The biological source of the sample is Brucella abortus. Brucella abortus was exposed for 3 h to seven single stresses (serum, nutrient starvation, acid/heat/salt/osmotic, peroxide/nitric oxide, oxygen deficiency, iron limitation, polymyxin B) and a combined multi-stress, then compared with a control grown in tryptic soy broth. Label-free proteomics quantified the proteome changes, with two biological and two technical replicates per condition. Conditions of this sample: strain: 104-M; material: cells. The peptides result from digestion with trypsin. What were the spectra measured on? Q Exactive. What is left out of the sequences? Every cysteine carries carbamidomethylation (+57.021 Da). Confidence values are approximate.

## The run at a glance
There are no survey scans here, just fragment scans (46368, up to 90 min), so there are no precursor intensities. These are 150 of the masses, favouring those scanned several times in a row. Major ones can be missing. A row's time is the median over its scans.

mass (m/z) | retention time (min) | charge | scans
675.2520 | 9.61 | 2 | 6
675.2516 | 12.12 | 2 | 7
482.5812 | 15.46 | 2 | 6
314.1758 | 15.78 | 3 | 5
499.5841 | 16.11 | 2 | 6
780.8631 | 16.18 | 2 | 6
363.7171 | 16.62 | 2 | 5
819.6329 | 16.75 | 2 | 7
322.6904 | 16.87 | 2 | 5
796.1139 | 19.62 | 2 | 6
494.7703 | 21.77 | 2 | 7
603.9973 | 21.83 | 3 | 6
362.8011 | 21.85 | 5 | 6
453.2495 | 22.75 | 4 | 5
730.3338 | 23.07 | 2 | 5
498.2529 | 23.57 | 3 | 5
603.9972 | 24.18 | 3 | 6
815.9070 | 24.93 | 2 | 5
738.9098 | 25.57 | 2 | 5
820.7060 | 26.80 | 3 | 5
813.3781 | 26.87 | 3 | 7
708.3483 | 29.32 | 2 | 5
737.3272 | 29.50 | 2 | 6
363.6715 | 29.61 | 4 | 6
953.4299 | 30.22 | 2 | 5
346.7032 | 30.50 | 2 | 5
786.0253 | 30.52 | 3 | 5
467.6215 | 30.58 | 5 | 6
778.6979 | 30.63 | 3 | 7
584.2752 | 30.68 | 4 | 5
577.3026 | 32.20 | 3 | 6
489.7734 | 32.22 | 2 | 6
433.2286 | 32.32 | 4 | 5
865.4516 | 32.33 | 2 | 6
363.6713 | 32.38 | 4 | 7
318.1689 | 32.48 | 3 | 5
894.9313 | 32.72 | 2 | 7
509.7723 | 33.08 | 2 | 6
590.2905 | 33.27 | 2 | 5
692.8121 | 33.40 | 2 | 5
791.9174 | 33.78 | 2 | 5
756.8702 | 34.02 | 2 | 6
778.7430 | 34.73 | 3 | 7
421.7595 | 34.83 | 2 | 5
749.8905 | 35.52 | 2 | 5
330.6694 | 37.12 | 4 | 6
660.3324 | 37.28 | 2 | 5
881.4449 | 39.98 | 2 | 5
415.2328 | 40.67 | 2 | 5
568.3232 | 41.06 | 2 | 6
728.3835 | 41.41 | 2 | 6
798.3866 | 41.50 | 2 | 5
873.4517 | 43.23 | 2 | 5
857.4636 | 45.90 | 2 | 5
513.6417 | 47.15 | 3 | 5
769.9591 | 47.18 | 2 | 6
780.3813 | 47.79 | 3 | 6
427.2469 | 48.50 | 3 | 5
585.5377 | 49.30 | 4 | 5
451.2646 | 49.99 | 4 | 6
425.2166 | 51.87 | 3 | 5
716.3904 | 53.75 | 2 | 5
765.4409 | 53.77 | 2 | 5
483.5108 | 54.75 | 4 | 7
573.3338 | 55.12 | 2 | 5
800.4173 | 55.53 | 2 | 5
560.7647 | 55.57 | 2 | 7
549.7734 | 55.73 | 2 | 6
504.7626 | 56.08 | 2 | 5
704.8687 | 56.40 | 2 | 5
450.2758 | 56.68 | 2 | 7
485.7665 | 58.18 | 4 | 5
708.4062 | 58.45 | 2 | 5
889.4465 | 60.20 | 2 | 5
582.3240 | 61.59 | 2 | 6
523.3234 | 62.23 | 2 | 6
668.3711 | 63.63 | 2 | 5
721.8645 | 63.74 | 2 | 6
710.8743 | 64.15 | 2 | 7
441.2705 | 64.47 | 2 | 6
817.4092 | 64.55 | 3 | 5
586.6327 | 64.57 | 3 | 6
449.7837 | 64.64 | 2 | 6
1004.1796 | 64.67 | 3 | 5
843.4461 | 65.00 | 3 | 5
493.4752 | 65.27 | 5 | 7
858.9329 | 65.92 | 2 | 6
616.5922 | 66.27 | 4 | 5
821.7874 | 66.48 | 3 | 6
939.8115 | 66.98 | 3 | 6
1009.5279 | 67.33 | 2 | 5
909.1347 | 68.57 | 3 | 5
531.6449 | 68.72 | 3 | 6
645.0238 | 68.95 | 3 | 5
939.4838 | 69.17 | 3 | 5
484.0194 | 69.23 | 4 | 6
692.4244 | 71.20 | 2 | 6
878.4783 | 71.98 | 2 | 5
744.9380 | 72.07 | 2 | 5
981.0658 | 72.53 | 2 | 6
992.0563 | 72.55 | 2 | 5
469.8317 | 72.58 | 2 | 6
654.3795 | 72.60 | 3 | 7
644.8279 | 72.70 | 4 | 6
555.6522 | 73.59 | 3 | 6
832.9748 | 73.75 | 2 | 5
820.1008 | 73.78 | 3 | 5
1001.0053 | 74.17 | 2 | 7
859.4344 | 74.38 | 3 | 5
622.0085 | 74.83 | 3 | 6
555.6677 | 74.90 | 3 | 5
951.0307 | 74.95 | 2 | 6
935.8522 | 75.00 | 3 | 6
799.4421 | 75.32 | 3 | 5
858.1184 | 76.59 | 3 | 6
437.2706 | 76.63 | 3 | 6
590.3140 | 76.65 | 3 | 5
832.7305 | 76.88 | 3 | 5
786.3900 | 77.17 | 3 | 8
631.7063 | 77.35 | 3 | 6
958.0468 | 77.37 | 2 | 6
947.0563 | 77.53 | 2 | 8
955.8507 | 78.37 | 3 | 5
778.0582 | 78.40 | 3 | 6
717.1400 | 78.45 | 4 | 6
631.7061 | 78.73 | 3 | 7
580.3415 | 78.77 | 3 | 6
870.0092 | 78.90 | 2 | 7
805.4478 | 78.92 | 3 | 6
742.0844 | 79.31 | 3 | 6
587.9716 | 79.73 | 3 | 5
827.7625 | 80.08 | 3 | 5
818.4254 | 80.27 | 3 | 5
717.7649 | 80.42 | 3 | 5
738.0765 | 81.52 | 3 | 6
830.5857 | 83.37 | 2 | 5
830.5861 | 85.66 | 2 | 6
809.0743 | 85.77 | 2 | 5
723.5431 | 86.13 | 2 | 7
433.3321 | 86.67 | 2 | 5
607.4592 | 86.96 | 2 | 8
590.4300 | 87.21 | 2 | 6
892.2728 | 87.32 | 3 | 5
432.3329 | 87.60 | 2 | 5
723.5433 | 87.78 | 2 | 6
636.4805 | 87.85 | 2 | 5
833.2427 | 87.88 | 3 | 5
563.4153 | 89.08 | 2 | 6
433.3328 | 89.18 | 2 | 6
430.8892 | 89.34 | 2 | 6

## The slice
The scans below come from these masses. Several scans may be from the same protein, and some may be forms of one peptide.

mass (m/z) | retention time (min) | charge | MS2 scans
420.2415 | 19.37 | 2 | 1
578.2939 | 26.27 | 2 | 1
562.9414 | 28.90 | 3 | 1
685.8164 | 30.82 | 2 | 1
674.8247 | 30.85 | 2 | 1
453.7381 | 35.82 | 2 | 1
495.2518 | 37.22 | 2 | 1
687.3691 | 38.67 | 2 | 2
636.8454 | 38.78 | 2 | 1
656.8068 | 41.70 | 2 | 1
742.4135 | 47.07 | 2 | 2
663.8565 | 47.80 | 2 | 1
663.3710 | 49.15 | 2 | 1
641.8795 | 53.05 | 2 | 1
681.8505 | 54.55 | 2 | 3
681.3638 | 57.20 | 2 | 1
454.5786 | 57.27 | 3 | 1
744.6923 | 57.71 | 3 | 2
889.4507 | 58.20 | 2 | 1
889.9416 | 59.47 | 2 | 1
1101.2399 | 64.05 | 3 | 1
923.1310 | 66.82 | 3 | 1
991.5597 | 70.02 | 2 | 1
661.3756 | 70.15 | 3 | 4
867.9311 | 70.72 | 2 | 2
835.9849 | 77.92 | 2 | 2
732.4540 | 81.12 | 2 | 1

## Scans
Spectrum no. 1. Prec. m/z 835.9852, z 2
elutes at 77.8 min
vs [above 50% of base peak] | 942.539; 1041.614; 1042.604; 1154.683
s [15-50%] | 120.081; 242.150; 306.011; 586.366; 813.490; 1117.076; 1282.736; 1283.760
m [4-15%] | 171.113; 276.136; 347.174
Fragment assignments: {"F immonium": 120.081, "b2": 171.113, "b3": 242.150, "internal FQ": 276.136, "internal AFQ": 347.174, "y5": 586.366, "y7": 813.490, "y8": 942.539, "y9": 1041.614, "y10": 1154.683, "y11": 1282.736}
Rank 1: GLAFQIVENLGILQR
Chance of being right: 99%
Source protein: ATP-dependent helicase (BruAb1_1754, Q57BB2)

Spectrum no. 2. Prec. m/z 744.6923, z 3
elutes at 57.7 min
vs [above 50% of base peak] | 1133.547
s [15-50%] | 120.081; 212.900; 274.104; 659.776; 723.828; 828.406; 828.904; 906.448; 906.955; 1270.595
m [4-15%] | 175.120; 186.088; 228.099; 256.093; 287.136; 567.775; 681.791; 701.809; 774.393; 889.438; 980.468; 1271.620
Fragment assignments: {"F immonium": 120.081, "y1": 175.120, "internal GQ": 186.088, "b3-H2O": 256.093, "b3": 274.104, "y2-NH3": 287.136, "y6": 774.393, "y14++": 828.406, "y14++ M+1": 828.904, "y7": 889.438, "y16++": 906.448, "y16++ M+1": 906.955, "y9": 1133.547, "y10": 1270.595}
Rank 1: DGTFGVTGQVHPFDEELVER
Chance of being right: 90%
Source protein: ATP-dependent helicase (BruAb1_1754, Q57BB2)

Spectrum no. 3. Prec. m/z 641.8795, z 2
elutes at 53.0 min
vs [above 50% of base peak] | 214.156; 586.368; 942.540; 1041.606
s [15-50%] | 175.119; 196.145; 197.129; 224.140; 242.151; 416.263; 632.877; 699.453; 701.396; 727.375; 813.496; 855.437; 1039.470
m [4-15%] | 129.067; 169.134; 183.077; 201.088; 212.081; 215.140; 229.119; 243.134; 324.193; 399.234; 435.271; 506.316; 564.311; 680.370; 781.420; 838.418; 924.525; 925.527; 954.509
Against scan 1, this peptide measures about 388.21 Da lighter. Shared peaks include scan 1's y5, y7, y8 and y9.
Fragment assignments: {"y1": 175.119, "a2": 214.156, "b2-H2O": 224.140, "internal VE": 229.119, "b2": 242.151, "b3-NH3": 324.193, "y3-NH3": 399.234, "y3": 416.263, "y5": 586.368, "p-H2O++": 632.877, "b6-NH3": 680.370, "y6": 699.453, "y7": 813.496, "y8-H2O": 924.525, "y8": 942.540, "y9": 1041.606}
Rank 1: QIVENLGILQR
Chance of being right: 99%
Source protein: ATP-dependent helicase (BruAb1_1754, Q57BB2)

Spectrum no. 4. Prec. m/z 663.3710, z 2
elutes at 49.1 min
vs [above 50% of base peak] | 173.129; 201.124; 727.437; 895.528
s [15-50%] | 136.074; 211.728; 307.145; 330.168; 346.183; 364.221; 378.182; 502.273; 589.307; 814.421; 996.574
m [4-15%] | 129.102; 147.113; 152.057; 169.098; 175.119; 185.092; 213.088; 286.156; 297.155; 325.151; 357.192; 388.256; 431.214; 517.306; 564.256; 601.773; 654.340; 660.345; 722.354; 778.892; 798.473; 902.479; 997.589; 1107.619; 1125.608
Fragment assignments: {"y1-H2O": 129.102, "y1": 147.113, "internal PA": 169.098, "a2": 173.129, "b2": 201.124, "b3": 330.168, "y7++": 364.221, "y4": 388.256, "b4": 431.214, "y7": 727.437, "y8": 798.473, "y9": 895.528, "y10": 996.574, "y11": 1125.608}
Rank 1: SLETPAPIEGLAK
Chance of being right: 99%
Source protein: ATP-dependent helicase (BruAb1_1754, Q57BB2)

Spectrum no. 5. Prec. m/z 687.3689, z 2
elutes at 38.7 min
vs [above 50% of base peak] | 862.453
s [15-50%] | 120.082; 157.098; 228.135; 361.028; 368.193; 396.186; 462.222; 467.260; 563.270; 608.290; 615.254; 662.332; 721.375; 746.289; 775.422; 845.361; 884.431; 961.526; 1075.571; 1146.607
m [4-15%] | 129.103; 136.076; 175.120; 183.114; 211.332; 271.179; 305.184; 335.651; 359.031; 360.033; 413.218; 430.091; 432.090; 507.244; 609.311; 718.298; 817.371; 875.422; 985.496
Fragment assignments: {"a2": 129.103, "b2": 157.098, "b3": 228.135, "b5-NH3": 396.186, "b5": 413.218, "y4": 462.222, "y5": 563.270, "y6": 662.332, "y7": 775.422, "y8": 862.453, "y9": 961.526, "y10": 1075.571, "y11": 1146.607}
Rank 1: VGAANVSLVTGEEK
Chance of being right: 99%
Source protein: ATP-dependent helicase (BruAb1_1754, Q57BB2)
Probably co-isolated: NDRDNMVTQTYLTSDTGK, charge 3, m/z 686.99; its peaks: y3 305.184, y5 507.244, y6 608.290, b5 615.254, y7 721.375, b6 746.289, b7 845.361

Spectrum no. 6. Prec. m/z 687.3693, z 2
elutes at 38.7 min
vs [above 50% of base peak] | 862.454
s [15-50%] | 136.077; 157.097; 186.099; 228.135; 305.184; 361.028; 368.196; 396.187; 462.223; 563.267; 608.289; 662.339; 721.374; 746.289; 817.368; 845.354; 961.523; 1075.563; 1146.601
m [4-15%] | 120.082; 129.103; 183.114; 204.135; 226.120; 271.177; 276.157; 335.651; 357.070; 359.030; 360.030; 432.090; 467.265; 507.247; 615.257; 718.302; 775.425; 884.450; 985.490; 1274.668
Same precursor as scan 5 and at about the same time. Shared peaks include scan 5's y4, y5, y6, y7, y8, y9, y10 and y11.
Fragment assignments: {"a2": 129.103, "b2": 157.097, "b3": 228.135, "y2": 276.157, "b5-NH3": 396.187, "y4": 462.223, "y5": 563.267, "y6": 662.339, "y7": 775.425, "y8": 862.454, "y9": 961.523, "y10": 1075.563, "y11": 1146.601, "y13": 1274.668}
Rank 1: VGAANVSLVTGEEK
Chance of being right: 99%
Source protein: ATP-dependent helicase (BruAb1_1754, Q57BB2)
Probably co-isolated: NDRDNMVTQTYLTSDTGK, charge 3, m/z 686.99; its peaks: y2 204.135, y3 305.184, y6 608.289, y7 721.374, b6 746.289, y9 985.490

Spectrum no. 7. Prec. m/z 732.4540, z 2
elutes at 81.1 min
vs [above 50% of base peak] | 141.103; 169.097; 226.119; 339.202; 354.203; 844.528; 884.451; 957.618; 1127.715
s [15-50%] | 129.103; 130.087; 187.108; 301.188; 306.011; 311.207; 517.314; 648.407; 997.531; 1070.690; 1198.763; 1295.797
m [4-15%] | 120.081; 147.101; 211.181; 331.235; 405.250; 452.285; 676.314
Fragment assignments: {"y1-H2O": 129.103, "y1-NH3": 130.087, "a2": 141.103, "b2": 169.097, "internal PAG": 226.119, "y3": 331.235, "internal PAGL": 339.202, "internal PAGLI": 452.285, "y4": 517.314, "y12++": 648.407, "y7": 844.528, "y8": 957.618, "y9": 1070.690, "y10": 1127.715, "y11": 1198.763, "y12": 1295.797}
Rank 1: PAPAGLITLLWALK
Chance of being right: 99%
Source protein: ATP-dependent helicase (BruAb1_1754, Q57BB2)

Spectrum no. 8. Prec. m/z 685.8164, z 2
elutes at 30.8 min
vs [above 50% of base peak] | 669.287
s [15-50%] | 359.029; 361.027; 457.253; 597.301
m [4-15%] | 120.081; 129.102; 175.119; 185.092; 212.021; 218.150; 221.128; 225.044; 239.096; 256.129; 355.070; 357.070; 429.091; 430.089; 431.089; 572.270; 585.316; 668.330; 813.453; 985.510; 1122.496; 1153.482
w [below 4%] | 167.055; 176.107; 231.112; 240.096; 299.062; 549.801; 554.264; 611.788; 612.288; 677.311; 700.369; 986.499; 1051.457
Fragment assignments: {"F immonium": 120.081, "y1-H2O": 129.102, "y2": 218.150, "a2": 221.128, "b2-H2O": 231.112, "y12++": 612.288, "p-NH3++": 677.311, "y10": 1051.457, "y11": 1122.496, "b11": 1153.482}
Rank 1: FTADVQAEGPDAK and a sodium ion in place of a proton (+21.982 Da), position not fixed by the fragments
Chance of being right: 40%
Not ruled out: something else (60%)
Source protein: ATP-dependent helicase (BruAb1_1754, Q57BB2), if the peptide is right

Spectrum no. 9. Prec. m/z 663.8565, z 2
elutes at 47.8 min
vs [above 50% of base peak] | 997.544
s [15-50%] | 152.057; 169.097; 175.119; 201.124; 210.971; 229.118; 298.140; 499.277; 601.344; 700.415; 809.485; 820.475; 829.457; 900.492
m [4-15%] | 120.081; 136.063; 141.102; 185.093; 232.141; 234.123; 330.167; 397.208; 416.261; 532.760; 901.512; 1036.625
Fragment assignments: {"internal PA-CO": 141.102, "internal PA": 169.097, "y1": 175.119, "a2": 201.124, "b2": 229.118, "y2": 232.141, "internal PAE": 298.140, "b3": 330.167, "internal PAEV": 397.208, "y4": 416.261, "y10++": 499.277, "y6": 601.344, "y7": 700.415, "y8": 829.457, "y9": 900.492, "y10": 997.544}
Rank 1: DLTPAEVGQIAGR
Chance of being right: 99%
Source protein: ATP-dependent helicase (BruAb1_1754, Q57BB2)

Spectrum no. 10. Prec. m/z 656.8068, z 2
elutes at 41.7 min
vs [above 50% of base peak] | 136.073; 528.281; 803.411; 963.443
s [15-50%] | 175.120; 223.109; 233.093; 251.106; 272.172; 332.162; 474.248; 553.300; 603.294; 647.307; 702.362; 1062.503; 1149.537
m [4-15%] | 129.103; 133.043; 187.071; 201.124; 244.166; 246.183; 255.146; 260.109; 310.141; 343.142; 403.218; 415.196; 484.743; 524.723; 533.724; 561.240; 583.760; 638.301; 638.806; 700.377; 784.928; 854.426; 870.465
Fragment assignments: {"C(cam) immonium": 133.043, "Y immonium": 136.073, "y1": 175.120, "internal TV": 201.124, "a2": 223.109, "b2-H2O": 233.093, "b2": 251.106, "y2-NH3": 255.146, "internal VC": 260.109, "y2": 272.172, "b3-H2O": 332.162, "y3": 403.218, "y4": 474.248, "y5": 603.294, "y6": 702.362, "y7": 803.411, "y8": 963.443, "y9": 1062.503, "y10": 1149.537}
Rank 1: YSVCTVEAMPR
Chance of being right: 99%
Source protein: ATP-dependent helicase (BruAb1_1754, Q57BB2)

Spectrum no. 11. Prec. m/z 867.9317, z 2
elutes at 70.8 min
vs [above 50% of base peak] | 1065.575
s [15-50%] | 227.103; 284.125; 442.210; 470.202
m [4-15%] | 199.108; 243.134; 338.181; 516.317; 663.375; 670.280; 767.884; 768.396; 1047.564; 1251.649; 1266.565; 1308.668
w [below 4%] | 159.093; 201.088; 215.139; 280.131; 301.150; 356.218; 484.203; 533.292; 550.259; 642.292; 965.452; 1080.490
Fragment assignments: {"W immonium": 159.093, "a2": 215.139, "b2": 243.134, "y2": 338.181, "b3": 356.218, "y4": 550.259, "y8": 965.452, "y9": 1080.490, "y10": 1266.565}
Rank 1: IELLWDACALPDYR
Chance of being right: 90%
Source protein: ATP-dependent helicase (BruAb1_1754, Q57BB2)
Probably co-isolated: EAPEGWPTGFFGLGAAK, charge 2, m/z 867.93; its peaks: b2 201.088, b5 484.203, y6 516.317, b6 670.280, y11 1065.575, y12 1251.649, y13 1308.668

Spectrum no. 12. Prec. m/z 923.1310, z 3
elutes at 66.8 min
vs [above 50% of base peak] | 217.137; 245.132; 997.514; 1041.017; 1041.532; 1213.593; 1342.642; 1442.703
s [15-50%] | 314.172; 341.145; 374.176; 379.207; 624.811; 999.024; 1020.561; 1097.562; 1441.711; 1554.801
Fragment assignments: {"a2": 217.137, "b2": 245.132, "internal LEA": 314.172, "internal PAGD": 341.145, "b3": 374.176, "y3": 379.207, "y19++": 997.514, "y20++": 1041.017, "y21++": 1097.562, "b12": 1213.593, "y12": 1342.642, "y13": 1441.711, "y13 M+1": 1442.703, "b15": 1554.801}
Rank 1: MLEAEISPAGDVIVEGHNVGQLEGFR
Chance of being right: 90%
Source protein: ATP-dependent helicase (BruAb1_1754, Q57BB2)

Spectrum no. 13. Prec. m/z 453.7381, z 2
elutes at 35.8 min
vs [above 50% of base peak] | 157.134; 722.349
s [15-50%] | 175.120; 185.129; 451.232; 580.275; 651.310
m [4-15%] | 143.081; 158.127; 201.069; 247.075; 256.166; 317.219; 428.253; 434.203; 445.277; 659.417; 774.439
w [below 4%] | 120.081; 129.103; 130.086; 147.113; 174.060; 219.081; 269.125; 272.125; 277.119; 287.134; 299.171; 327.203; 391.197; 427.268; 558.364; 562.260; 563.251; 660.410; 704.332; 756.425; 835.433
Fragment assignments: {"F immonium": 120.081, "internal AA": 143.081, "a2": 157.134, "y1": 175.120, "b2": 185.129, "b3": 256.166, "internal AAE": 272.125, "internal EF": 277.119, "y2-NH3": 287.134, "b4": 327.203, "y3-NH3": 434.203, "y3": 451.232, "y4-H2O": 562.260, "y4-NH3": 563.251, "y4": 580.275, "y5": 651.310, "y6-H2O": 704.332, "y6": 722.349, "y7": 835.433}
Rank 1: ALAAEFER
Chance of being right: 99%
Source protein: ATP-dependent helicase (BruAb1_1754, Q57BB2)
Probably co-isolated: MDTLQGLK, charge 2, m/z 453.24; its peaks: y1 147.113, b2 247.075, y3 317.219, y4 445.277, y5 558.364, y7 774.439

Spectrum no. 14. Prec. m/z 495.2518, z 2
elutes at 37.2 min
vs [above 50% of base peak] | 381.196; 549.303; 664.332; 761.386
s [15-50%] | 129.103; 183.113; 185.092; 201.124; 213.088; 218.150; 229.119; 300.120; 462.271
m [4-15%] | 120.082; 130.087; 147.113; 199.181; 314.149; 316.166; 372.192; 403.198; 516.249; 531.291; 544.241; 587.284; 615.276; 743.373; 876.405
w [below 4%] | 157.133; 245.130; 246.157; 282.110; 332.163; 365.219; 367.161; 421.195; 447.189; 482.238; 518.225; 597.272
Fragment assignments: {"F immonium": 120.082, "y1-H2O": 129.103, "y1-NH3": 130.087, "y1": 147.113, "internal SP": 185.092, "a2": 201.124, "internal DP": 213.088, "y2": 218.150, "b2": 229.119, "internal PF": 245.130, "internal PDS-H2O": 282.110, "internal PDS": 300.120, "internal SPF-H2O": 314.149, "internal PFA": 316.166, "internal SPF": 332.163, "y3": 365.219, "y7-H2O++": 372.192, "y7++": 381.196, "internal SPFA": 403.198, "internal DSPF": 447.189, "y4": 462.271, "y5-H2O": 531.291, "internal PDSPF": 544.241, "y5": 549.303, "internal PDSPFA": 615.276, "y6": 664.332, "y7-H2O": 743.373, "y7": 761.386, "y8": 876.405}
Rank 1: IDPDSPFAK
Chance of being right: 99%
Source protein: ATP-dependent helicase (BruAb1_1754, Q57BB2)

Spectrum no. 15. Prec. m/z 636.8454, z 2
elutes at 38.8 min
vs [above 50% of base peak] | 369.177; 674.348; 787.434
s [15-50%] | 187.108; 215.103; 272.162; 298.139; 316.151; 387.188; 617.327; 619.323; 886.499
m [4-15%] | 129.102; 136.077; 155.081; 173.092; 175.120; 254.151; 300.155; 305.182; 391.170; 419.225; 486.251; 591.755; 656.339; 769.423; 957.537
Fragment assignments: {"y1-H2O": 129.102, "internal GP": 155.081, "internal TA": 173.092, "a2": 187.108, "b2": 215.103, "internal VTA-H2O": 254.151, "internal VTA": 272.162, "b3-H2O": 298.139, "y3": 305.182, "b3": 316.151, "b4-H2O": 369.177, "b4": 387.188, "y4": 419.225, "b5": 486.251, "y6": 617.327, "y7-H2O": 656.339, "y7": 674.348, "y8-H2O": 769.423, "y8": 787.434, "y9": 886.499, "y10": 957.537}
Rank 1: DVTAVLGPTNTGK
Chance of being right: 99%
Source protein: ATP-dependent helicase (BruAb1_1754, Q57BB2)

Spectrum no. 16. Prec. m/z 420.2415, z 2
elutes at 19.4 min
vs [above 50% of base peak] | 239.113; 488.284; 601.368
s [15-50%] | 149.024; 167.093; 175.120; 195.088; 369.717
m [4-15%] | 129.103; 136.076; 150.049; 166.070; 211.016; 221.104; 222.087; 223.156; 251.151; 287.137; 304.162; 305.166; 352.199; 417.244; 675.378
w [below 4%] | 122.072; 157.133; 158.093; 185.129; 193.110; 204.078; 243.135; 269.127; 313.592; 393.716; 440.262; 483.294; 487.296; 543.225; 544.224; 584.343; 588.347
Fragment assignments: {"internal LA-CO": 157.133, "y1-NH3": 158.093, "y1": 175.120, "internal LA": 185.129, "b2-H2O": 221.104, "internal HL-CO": 223.156, "b2": 239.113, "internal IE": 243.135, "internal HL": 251.151, "y2-NH3": 287.137, "y2": 304.162, "b3": 352.199, "y6++": 369.717, "y3": 417.244, "y4": 488.284, "y5-NH3": 584.343, "y5": 601.368}
Rank 1: THLAIER
Chance of being right: 99%
Source protein: ATP-dependent helicase (BruAb1_1754, Q57BB2)

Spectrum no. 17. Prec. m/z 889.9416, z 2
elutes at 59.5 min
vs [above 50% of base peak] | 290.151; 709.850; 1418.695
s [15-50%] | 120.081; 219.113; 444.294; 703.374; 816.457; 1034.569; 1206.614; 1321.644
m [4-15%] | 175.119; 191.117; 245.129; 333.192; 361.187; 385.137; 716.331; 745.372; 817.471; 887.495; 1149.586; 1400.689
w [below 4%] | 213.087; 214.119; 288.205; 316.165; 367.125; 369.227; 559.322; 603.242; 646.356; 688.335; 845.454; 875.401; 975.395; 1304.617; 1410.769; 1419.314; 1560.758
Fragment assignments: {"F immonium": 120.081, "y1": 175.119, "a2": 191.117, "internal PN[Deamidated]": 213.087, "internal AAA": 214.119, "b2": 219.113, "y2": 288.205, "b3": 290.151, "a4": 333.192, "b4": 361.187, "internal PN[Deamidated]GD": 385.137, "y4": 444.294, "y5": 559.322, "internal PN[Deamidated]GDFA": 603.242, "y6": 646.356, "y7": 703.374, "y14++": 709.850, "y15++": 745.372, "y8": 816.457, "y9": 887.495, "y10": 1034.569, "y11": 1149.586, "y12": 1206.614, "y13-NH3": 1304.617, "y13": 1321.644, "y14-H2O": 1400.689, "y14": 1418.695, "y16": 1560.758}
Rank 1: FAAAPN[Deamidated]GDFALGSDGVLR
Chance of being right: 99%
Source protein: ATP-dependent helicase (BruAb1_1754, Q57BB2)

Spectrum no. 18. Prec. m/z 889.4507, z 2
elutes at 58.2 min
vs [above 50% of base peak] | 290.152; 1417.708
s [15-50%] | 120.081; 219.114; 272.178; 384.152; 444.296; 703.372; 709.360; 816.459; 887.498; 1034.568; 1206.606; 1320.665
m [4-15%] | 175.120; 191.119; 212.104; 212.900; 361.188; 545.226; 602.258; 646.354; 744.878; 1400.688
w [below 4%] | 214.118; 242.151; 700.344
Compared with scan 17, this peptide measures about 0.98 Da lighter. The peaks in common include scan 17's y1, y4, y6, y7, y8, y9, y10 and y12. Shifted by that mass, divided by the ion's charge: scan 17's y13 to 1320.665, y14 to 1417.708, y14++ to 709.360, y15++ to 744.878.
Fragment assignments: {"F immonium": 120.081, "y1": 175.120, "a2": 191.119, "internal PN": 212.104, "internal AAA": 214.118, "b2": 219.114, "internal ALG": 242.151, "b3": 290.152, "b4": 361.188, "internal PNGD": 384.152, "y4": 444.296, "internal PNGDFA": 602.258, "y6": 646.354, "y7": 703.372, "y14++": 709.360, "y15++": 744.878, "y8": 816.459, "y9": 887.498, "y10": 1034.568, "y12": 1206.606, "y13": 1320.665, "y14-NH3": 1400.688, "y14": 1417.708}
Rank 1: FAAAPNGDFALGSDGVLR
Chance of being right: 99%
Source protein: ATP-dependent helicase (BruAb1_1754, Q57BB2)

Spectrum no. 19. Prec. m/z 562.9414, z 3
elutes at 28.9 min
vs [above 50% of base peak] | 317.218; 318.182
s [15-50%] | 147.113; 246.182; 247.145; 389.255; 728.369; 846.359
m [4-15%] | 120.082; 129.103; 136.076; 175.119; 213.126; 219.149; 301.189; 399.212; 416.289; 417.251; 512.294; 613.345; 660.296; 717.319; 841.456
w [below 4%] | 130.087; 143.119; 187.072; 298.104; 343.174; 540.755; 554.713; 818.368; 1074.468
Fragment assignments: {"y1": 175.119, "b3": 343.174, "y3": 399.212, "y4": 512.294, "y5": 613.345, "b6": 660.296, "b7": 717.319, "y6": 728.369, "a8": 818.368, "y7": 841.456, "b8": 846.359, "b10": 1074.468}
Rank 1: RADSTEGEIDTLSHR
Chance of being right: 99%
Source protein: ATP-dependent helicase (BruAb1_1754, Q57BB2)

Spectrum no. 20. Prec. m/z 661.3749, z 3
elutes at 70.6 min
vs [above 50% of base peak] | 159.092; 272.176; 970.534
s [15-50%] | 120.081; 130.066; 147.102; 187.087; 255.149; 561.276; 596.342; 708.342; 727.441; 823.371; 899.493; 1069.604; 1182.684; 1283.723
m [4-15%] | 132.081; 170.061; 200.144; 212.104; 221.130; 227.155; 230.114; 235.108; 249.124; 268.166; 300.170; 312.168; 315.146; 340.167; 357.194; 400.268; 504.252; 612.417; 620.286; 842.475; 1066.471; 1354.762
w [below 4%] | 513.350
Fragment assignments: {"W immonium": 159.092, "internal GAT-H2O": 212.104, "internal GAT": 230.114, "y2-NH3": 255.149, "y2": 272.176, "b2": 300.170, "b3": 357.194, "y3": 400.268, "y4": 513.350, "y5": 612.417, "y6": 727.441, "y7": 842.475, "y8": 899.493, "y9": 970.534, "y10": 1069.604, "y11": 1182.684, "y12": 1283.723, "y13": 1354.762}
Rank 1: WIGATVATLVAGDDVLKPR
Chance of being right: 99%
Source protein: ATP-dependent helicase (BruAb1_1754, Q57BB2)
Probably co-isolated: TFWQGPSLGWDFGGQGSR, charge 3, m/z 661.64; its peaks: b2 249.124, y5 504.252, y6 561.276, b5 620.286, y7 708.342, y8 823.371, y10 1066.471

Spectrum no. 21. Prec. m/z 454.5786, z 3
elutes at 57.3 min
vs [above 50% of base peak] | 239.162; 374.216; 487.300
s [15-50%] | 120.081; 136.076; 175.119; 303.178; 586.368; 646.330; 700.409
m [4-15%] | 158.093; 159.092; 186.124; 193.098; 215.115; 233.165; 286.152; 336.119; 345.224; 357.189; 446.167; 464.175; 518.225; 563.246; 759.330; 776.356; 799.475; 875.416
Fragment assignments: {"Y immonium": 136.076, "y1-NH3": 158.093, "y1": 175.119, "y2-NH3": 215.115, "y3-NH3": 286.152, "y3": 303.178, "internal YGD": 336.119, "y4-NH3": 357.189, "y4": 374.216, "b5-H2O": 446.167, "b5": 464.175, "y5": 487.300, "b6": 563.246, "y6": 586.368, "y7": 700.409, "b8-NH3": 759.330, "b8": 776.356, "y8": 799.475, "b9": 875.416}
Rank 1: AGYGDVVNVLAAGR
Chance of being right: 99%
Source protein: ATP-dependent helicase (BruAb1_1754, Q57BB2)

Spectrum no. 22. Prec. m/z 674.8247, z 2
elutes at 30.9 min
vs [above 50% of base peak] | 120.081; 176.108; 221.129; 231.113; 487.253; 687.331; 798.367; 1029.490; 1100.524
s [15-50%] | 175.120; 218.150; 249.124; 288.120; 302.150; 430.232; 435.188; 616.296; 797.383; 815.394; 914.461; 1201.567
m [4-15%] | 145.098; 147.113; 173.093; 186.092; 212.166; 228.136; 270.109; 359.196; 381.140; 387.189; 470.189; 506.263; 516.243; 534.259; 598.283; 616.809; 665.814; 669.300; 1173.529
Fragment assignments: {"F immonium": 120.081, "internal TA-CO": 145.098, "y1": 147.113, "internal TA": 173.093, "y2": 218.150, "a2": 221.129, "internal VQ": 228.136, "b2-H2O": 231.113, "b2": 249.124, "internal GPD": 270.109, "internal TAD": 288.120, "b3-H2O": 302.150, "internal TADV": 387.189, "y4": 430.232, "b4": 435.188, "y5": 487.253, "a5": 506.263, "b5-H2O": 516.243, "b5": 534.259, "y6-H2O": 598.283, "y6": 616.296, "p-H2O++": 665.814, "y7": 687.331, "y8-H2O": 797.383, "y8-NH3": 798.367, "y8": 815.394, "y9": 914.461, "y10": 1029.490, "y11": 1100.524, "y12": 1201.567}
Rank 1: FTADVQAEGPDAK
Chance of being right: 99%
Source protein: ATP-dependent helicase (BruAb1_1754, Q57BB2)

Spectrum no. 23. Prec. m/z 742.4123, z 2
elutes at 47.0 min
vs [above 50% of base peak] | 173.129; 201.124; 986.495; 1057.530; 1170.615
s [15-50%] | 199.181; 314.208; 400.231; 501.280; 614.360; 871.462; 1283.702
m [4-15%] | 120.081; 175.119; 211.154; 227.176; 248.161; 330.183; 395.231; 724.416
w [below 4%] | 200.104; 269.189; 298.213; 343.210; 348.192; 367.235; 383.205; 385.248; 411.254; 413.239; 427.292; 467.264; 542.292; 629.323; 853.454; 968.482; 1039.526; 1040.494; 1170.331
Fragment assignments: {"a2": 173.129, "y1": 175.119, "internal IL-CO": 199.181, "b2": 201.124, "internal IL": 227.176, "internal ILA": 298.213, "b3": 314.208, "y3": 343.210, "y4-NH3": 383.205, "y4": 400.231, "internal ILAD": 413.239, "b4": 427.292, "y5": 501.280, "y6": 614.360, "y7-H2O": 724.416, "y8-H2O": 853.454, "y8": 871.462, "y9-H2O": 968.482, "y9": 986.495, "y10-H2O": 1039.526, "y10-NH3": 1040.494, "y10": 1057.530, "y11": 1170.615, "y12": 1283.702}
Rank 1: TVILADEQLTGPAR
Chance of being right: 99%
Source protein: ATP-dependent helicase (BruAb1_1754, Q57BB2)

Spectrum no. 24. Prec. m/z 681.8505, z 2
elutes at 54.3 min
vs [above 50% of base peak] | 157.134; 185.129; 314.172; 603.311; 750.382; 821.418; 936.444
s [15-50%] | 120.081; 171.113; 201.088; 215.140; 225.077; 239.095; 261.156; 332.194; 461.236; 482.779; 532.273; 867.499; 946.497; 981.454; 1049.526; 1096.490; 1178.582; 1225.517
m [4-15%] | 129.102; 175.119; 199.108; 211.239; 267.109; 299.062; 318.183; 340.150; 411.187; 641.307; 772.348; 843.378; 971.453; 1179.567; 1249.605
Fragment assignments: {"F immonium": 120.081, "y1-H2O": 129.102, "a2": 157.134, "b2": 185.129, "internal AE": 201.088, "y3": 261.156, "b3": 314.172, "y4": 332.194, "y5": 461.236, "y6": 532.273, "y7": 603.311, "y8": 750.382, "y9": 821.418, "y10": 936.444, "y11": 1049.526, "y12": 1178.582, "y13": 1249.605}
Rank 1: LAELDAFAAEAGGK
Chance of being right: 99%
Source protein: ATP-dependent helicase (BruAb1_1754, Q57BB2)

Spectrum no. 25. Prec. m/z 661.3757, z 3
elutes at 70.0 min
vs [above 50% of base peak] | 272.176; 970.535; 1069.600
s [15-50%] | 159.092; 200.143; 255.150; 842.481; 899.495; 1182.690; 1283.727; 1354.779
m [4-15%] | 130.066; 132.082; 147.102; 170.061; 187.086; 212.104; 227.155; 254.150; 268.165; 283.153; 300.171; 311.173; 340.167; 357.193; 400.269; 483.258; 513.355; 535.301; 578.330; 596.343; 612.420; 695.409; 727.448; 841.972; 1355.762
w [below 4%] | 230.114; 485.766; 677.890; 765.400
The same precursor as scan 20. Recurring here: scan 20's y6, y7, y8, y9, y10, y11, y12 and y13.
Fragment assignments: {"W immonium": 159.092, "internal GAT-H2O": 212.104, "internal GAT": 230.114, "y2-NH3": 255.150, "y2": 272.176, "b2": 300.171, "b3": 357.193, "y3": 400.269, "y9++": 485.766, "y4": 513.355, "y10++": 535.301, "y5": 612.420, "y13++": 677.890, "y6": 727.448, "y17++": 841.972, "y7": 842.481, "y8": 899.495, "y9": 970.535, "y10": 1069.600, "y11": 1182.690, "y12": 1283.727, "y13": 1354.779}
Rank 1: WIGATVATLVAGDDVLKPR
Chance of being right: 99%
Source protein: ATP-dependent helicase (BruAb1_1754, Q57BB2)

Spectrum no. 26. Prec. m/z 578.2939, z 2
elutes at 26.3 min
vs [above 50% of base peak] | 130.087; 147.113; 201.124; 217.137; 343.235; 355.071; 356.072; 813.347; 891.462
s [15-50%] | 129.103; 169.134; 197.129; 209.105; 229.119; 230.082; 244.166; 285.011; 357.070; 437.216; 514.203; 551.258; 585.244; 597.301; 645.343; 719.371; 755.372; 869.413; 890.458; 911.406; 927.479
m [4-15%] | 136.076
Fragment assignments: {"y1-H2O": 129.103, "y1-NH3": 130.087, "y1": 147.113, "internal PV-CO": 169.134, "internal PV": 197.129, "a2": 201.124, "internal AH": 209.105, "b2": 229.119, "y3": 343.235, "b4": 437.216, "internal HNFD": 514.203, "b5": 551.258, "y6": 719.371, "b7": 813.347, "y8": 927.479}
Rank 1: VEAHNFDPVK
Chance of being right: 99%
Source protein: ATP-dependent helicase (BruAb1_1754, Q57BB2)

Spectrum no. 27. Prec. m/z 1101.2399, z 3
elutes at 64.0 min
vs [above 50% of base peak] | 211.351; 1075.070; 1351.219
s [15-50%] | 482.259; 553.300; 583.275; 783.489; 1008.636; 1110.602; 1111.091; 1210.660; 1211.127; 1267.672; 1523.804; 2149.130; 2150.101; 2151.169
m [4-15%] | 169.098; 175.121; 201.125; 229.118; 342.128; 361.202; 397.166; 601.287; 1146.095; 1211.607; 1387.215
Fragment assignments: {"internal AP": 169.098, "y1": 175.121, "a2": 201.125, "b2": 229.118, "y2": 361.202, "internal PAIEA": 482.259, "internal PAIEAA": 553.300, "b6-H2O": 583.275, "b6": 601.287, "y6": 783.489, "y8": 1008.636, "y20++": 1075.070, "y21++": 1110.602, "y22++": 1146.095, "y26++": 1351.219, "y13": 1523.804, "y20": 2149.130}
Rank 1: VEETAAPAIEAAPVAEASAGEAEEPKPVLLWR
Chance of being right: 90%
Source protein: ATP-dependent helicase (BruAb1_1754, Q57BB2)

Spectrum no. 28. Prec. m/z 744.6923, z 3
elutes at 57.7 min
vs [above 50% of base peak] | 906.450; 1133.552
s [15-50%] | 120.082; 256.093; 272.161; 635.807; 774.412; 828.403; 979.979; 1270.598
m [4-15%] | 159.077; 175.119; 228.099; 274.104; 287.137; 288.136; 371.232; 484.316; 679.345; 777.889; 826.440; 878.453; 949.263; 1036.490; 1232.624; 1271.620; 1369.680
The same precursor as scan 2 and at about the same time. The peaks in common include scan 2's b3, y1, y9, y10, y14++ and y16++.
Fragment assignments: {"F immonium": 120.082, "internal GT": 159.077, "y1": 175.119, "b3-H2O": 256.093, "b3": 274.104, "y2-NH3": 287.137, "y10++": 635.807, "y6": 774.412, "y13++": 777.889, "y14++": 828.403, "y16++": 906.450, "y17++": 979.979, "y8": 1036.490, "y9": 1133.552, "y10": 1270.598, "y11": 1369.680}
Rank 1: DGTFGVTGQVHPFDEELVER
Chance of being right: 99%
Source protein: ATP-dependent helicase (BruAb1_1754, Q57BB2)

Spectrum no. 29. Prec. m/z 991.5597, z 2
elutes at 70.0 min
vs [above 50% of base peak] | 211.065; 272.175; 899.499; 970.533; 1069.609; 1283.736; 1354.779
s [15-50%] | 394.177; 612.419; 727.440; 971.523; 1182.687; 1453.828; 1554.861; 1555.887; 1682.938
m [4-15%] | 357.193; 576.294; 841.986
Same neutral mass as scan 25, in a different charge state and at about the same time. Shared peaks include that scan's y6, y8, y9, y10, y11, y12, y13 and y17++.
Fragment assignments: {"y2": 272.175, "b3": 357.193, "y5": 612.419, "y6": 727.440, "y17++": 841.986, "y8": 899.499, "y9": 970.533, "y10": 1069.609, "y11": 1182.687, "y12": 1283.736, "y13": 1354.779, "y14": 1453.828, "y15": 1554.861, "y17": 1682.938}
Rank 1: WIGATVATLVAGDDVLKPR
Chance of being right: 99%
Source protein: ATP-dependent helicase (BruAb1_1754, Q57BB2)

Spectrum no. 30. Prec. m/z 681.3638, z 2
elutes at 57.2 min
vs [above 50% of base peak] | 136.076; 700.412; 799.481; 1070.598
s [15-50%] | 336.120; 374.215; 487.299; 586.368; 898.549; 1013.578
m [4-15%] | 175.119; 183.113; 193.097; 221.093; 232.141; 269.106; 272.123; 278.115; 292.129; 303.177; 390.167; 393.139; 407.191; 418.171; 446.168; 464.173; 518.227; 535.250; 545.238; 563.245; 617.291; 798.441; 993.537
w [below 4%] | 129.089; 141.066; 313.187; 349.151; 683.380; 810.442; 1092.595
Same neutral mass as scan 21, at another charge and at about the same time. Recurring here: that scan's b6, y1, y3, y4, y5, y6, y7 and y8.
Fragment assignments: {"Y immonium": 136.076, "y1": 175.119, "internal GY-CO": 193.097, "internal GY": 221.093, "y2": 232.141, "internal GDV": 272.123, "internal GYG": 278.115, "b3": 292.129, "y3": 303.177, "internal VVN": 313.187, "internal YGD": 336.120, "b4": 349.151, "y4": 374.215, "internal GYGD": 393.139, "b5-H2O": 446.168, "b5": 464.173, "y5": 487.299, "a6": 535.250, "b6-H2O": 545.238, "b6": 563.245, "y6": 586.368, "y7-NH3": 683.380, "y7": 700.412, "y8": 799.481, "y9": 898.549, "y10": 1013.578, "y11": 1070.598}
Rank 1: AGYGDVVNVLAAGR
Chance of being right: 99%
Source protein: ATP-dependent helicase (BruAb1_1754, Q57BB2)

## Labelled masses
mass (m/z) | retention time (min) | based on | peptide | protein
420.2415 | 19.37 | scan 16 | THLAIER | ATP-dependent helicase (Q57BB2)
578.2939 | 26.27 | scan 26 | VEAHNFDPVK | ATP-dependent helicase (Q57BB2)
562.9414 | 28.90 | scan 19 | RADSTEGEIDTLSHR | ATP-dependent helicase (Q57BB2)
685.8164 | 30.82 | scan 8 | FTADVQAEGPDAK + a sodium ion in place of a proton (+21.982 Da) (site open) (only a guess) | ATP-dependent helicase (Q57BB2), if the peptide is right
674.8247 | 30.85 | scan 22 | FTADVQAEGPDAK | ATP-dependent helicase (Q57BB2)
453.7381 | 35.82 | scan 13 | ALAAEFER | ATP-dependent helicase (Q57BB2)
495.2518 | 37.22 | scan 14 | IDPDSPFAK | ATP-dependent helicase (Q57BB2)
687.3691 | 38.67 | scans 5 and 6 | VGAANVSLVTGEEK | ATP-dependent helicase (Q57BB2)
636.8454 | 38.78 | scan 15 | DVTAVLGPTNTGK | ATP-dependent helicase (Q57BB2)
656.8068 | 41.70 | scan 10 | YSVCTVEAMPR | ATP-dependent helicase (Q57BB2)
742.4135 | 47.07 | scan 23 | TVILADEQLTGPAR | ATP-dependent helicase (Q57BB2)
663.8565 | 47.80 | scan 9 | DLTPAEVGQIAGR | ATP-dependent helicase (Q57BB2)
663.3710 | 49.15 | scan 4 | SLETPAPIEGLAK | ATP-dependent helicase (Q57BB2)
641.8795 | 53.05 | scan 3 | QIVENLGILQR | ATP-dependent helicase (Q57BB2)
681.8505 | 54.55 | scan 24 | LAELDAFAAEAGGK | ATP-dependent helicase (Q57BB2)
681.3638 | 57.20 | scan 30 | AGYGDVVNVLAAGR | ATP-dependent helicase (Q57BB2)
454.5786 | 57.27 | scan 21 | AGYGDVVNVLAAGR | ATP-dependent helicase (Q57BB2)
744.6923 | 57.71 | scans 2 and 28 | DGTFGVTGQVHPFDEELVER | ATP-dependent helicase (Q57BB2)
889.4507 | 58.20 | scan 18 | FAAAPNGDFALGSDGVLR | ATP-dependent helicase (Q57BB2)
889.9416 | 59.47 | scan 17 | FAAAPN[Deamidated]GDFALGSDGVLR | ATP-dependent helicase (Q57BB2)
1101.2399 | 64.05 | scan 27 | VEETAAPAIEAAPVAEASAGEAEEPKPVLLWR | ATP-dependent helicase (Q57BB2)
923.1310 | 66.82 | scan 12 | MLEAEISPAGDVIVEGHNVGQLEGFR | ATP-dependent helicase (Q57BB2)
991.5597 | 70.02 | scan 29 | WIGATVATLVAGDDVLKPR | ATP-dependent helicase (Q57BB2)
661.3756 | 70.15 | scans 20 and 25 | WIGATVATLVAGDDVLKPR | ATP-dependent helicase (Q57BB2)
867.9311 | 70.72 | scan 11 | IELLWDACALPDYR | ATP-dependent helicase (Q57BB2)
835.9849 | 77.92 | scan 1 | GLAFQIVENLGILQR | ATP-dependent helicase (Q57BB2)
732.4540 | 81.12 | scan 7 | PAPAGLITLLWALK | ATP-dependent helicase (Q57BB2)

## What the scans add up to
- Scans 1, 2, 3, 4, 5, 6, 7, 9, 10, 11, 12, 13, 14, 15, 16, 17, 18, 19, 20, 21, 22, 23, 24, 25, 26, 27, 28, 29 and 30: 23 peptides of ATP-dependent helicase (BruAb1_1754, Q57BB2). These scans cover residues 17-36, 64-77, 85-95, 260-272, 279-308, 328-340, 369-382, 417-431, 494-532, 541-548, 553-603, 640-654, 692-705, 712-725, 827-840, 872-903 and 1010-1018 of its 1028 residues. Scan 8 may belong here too.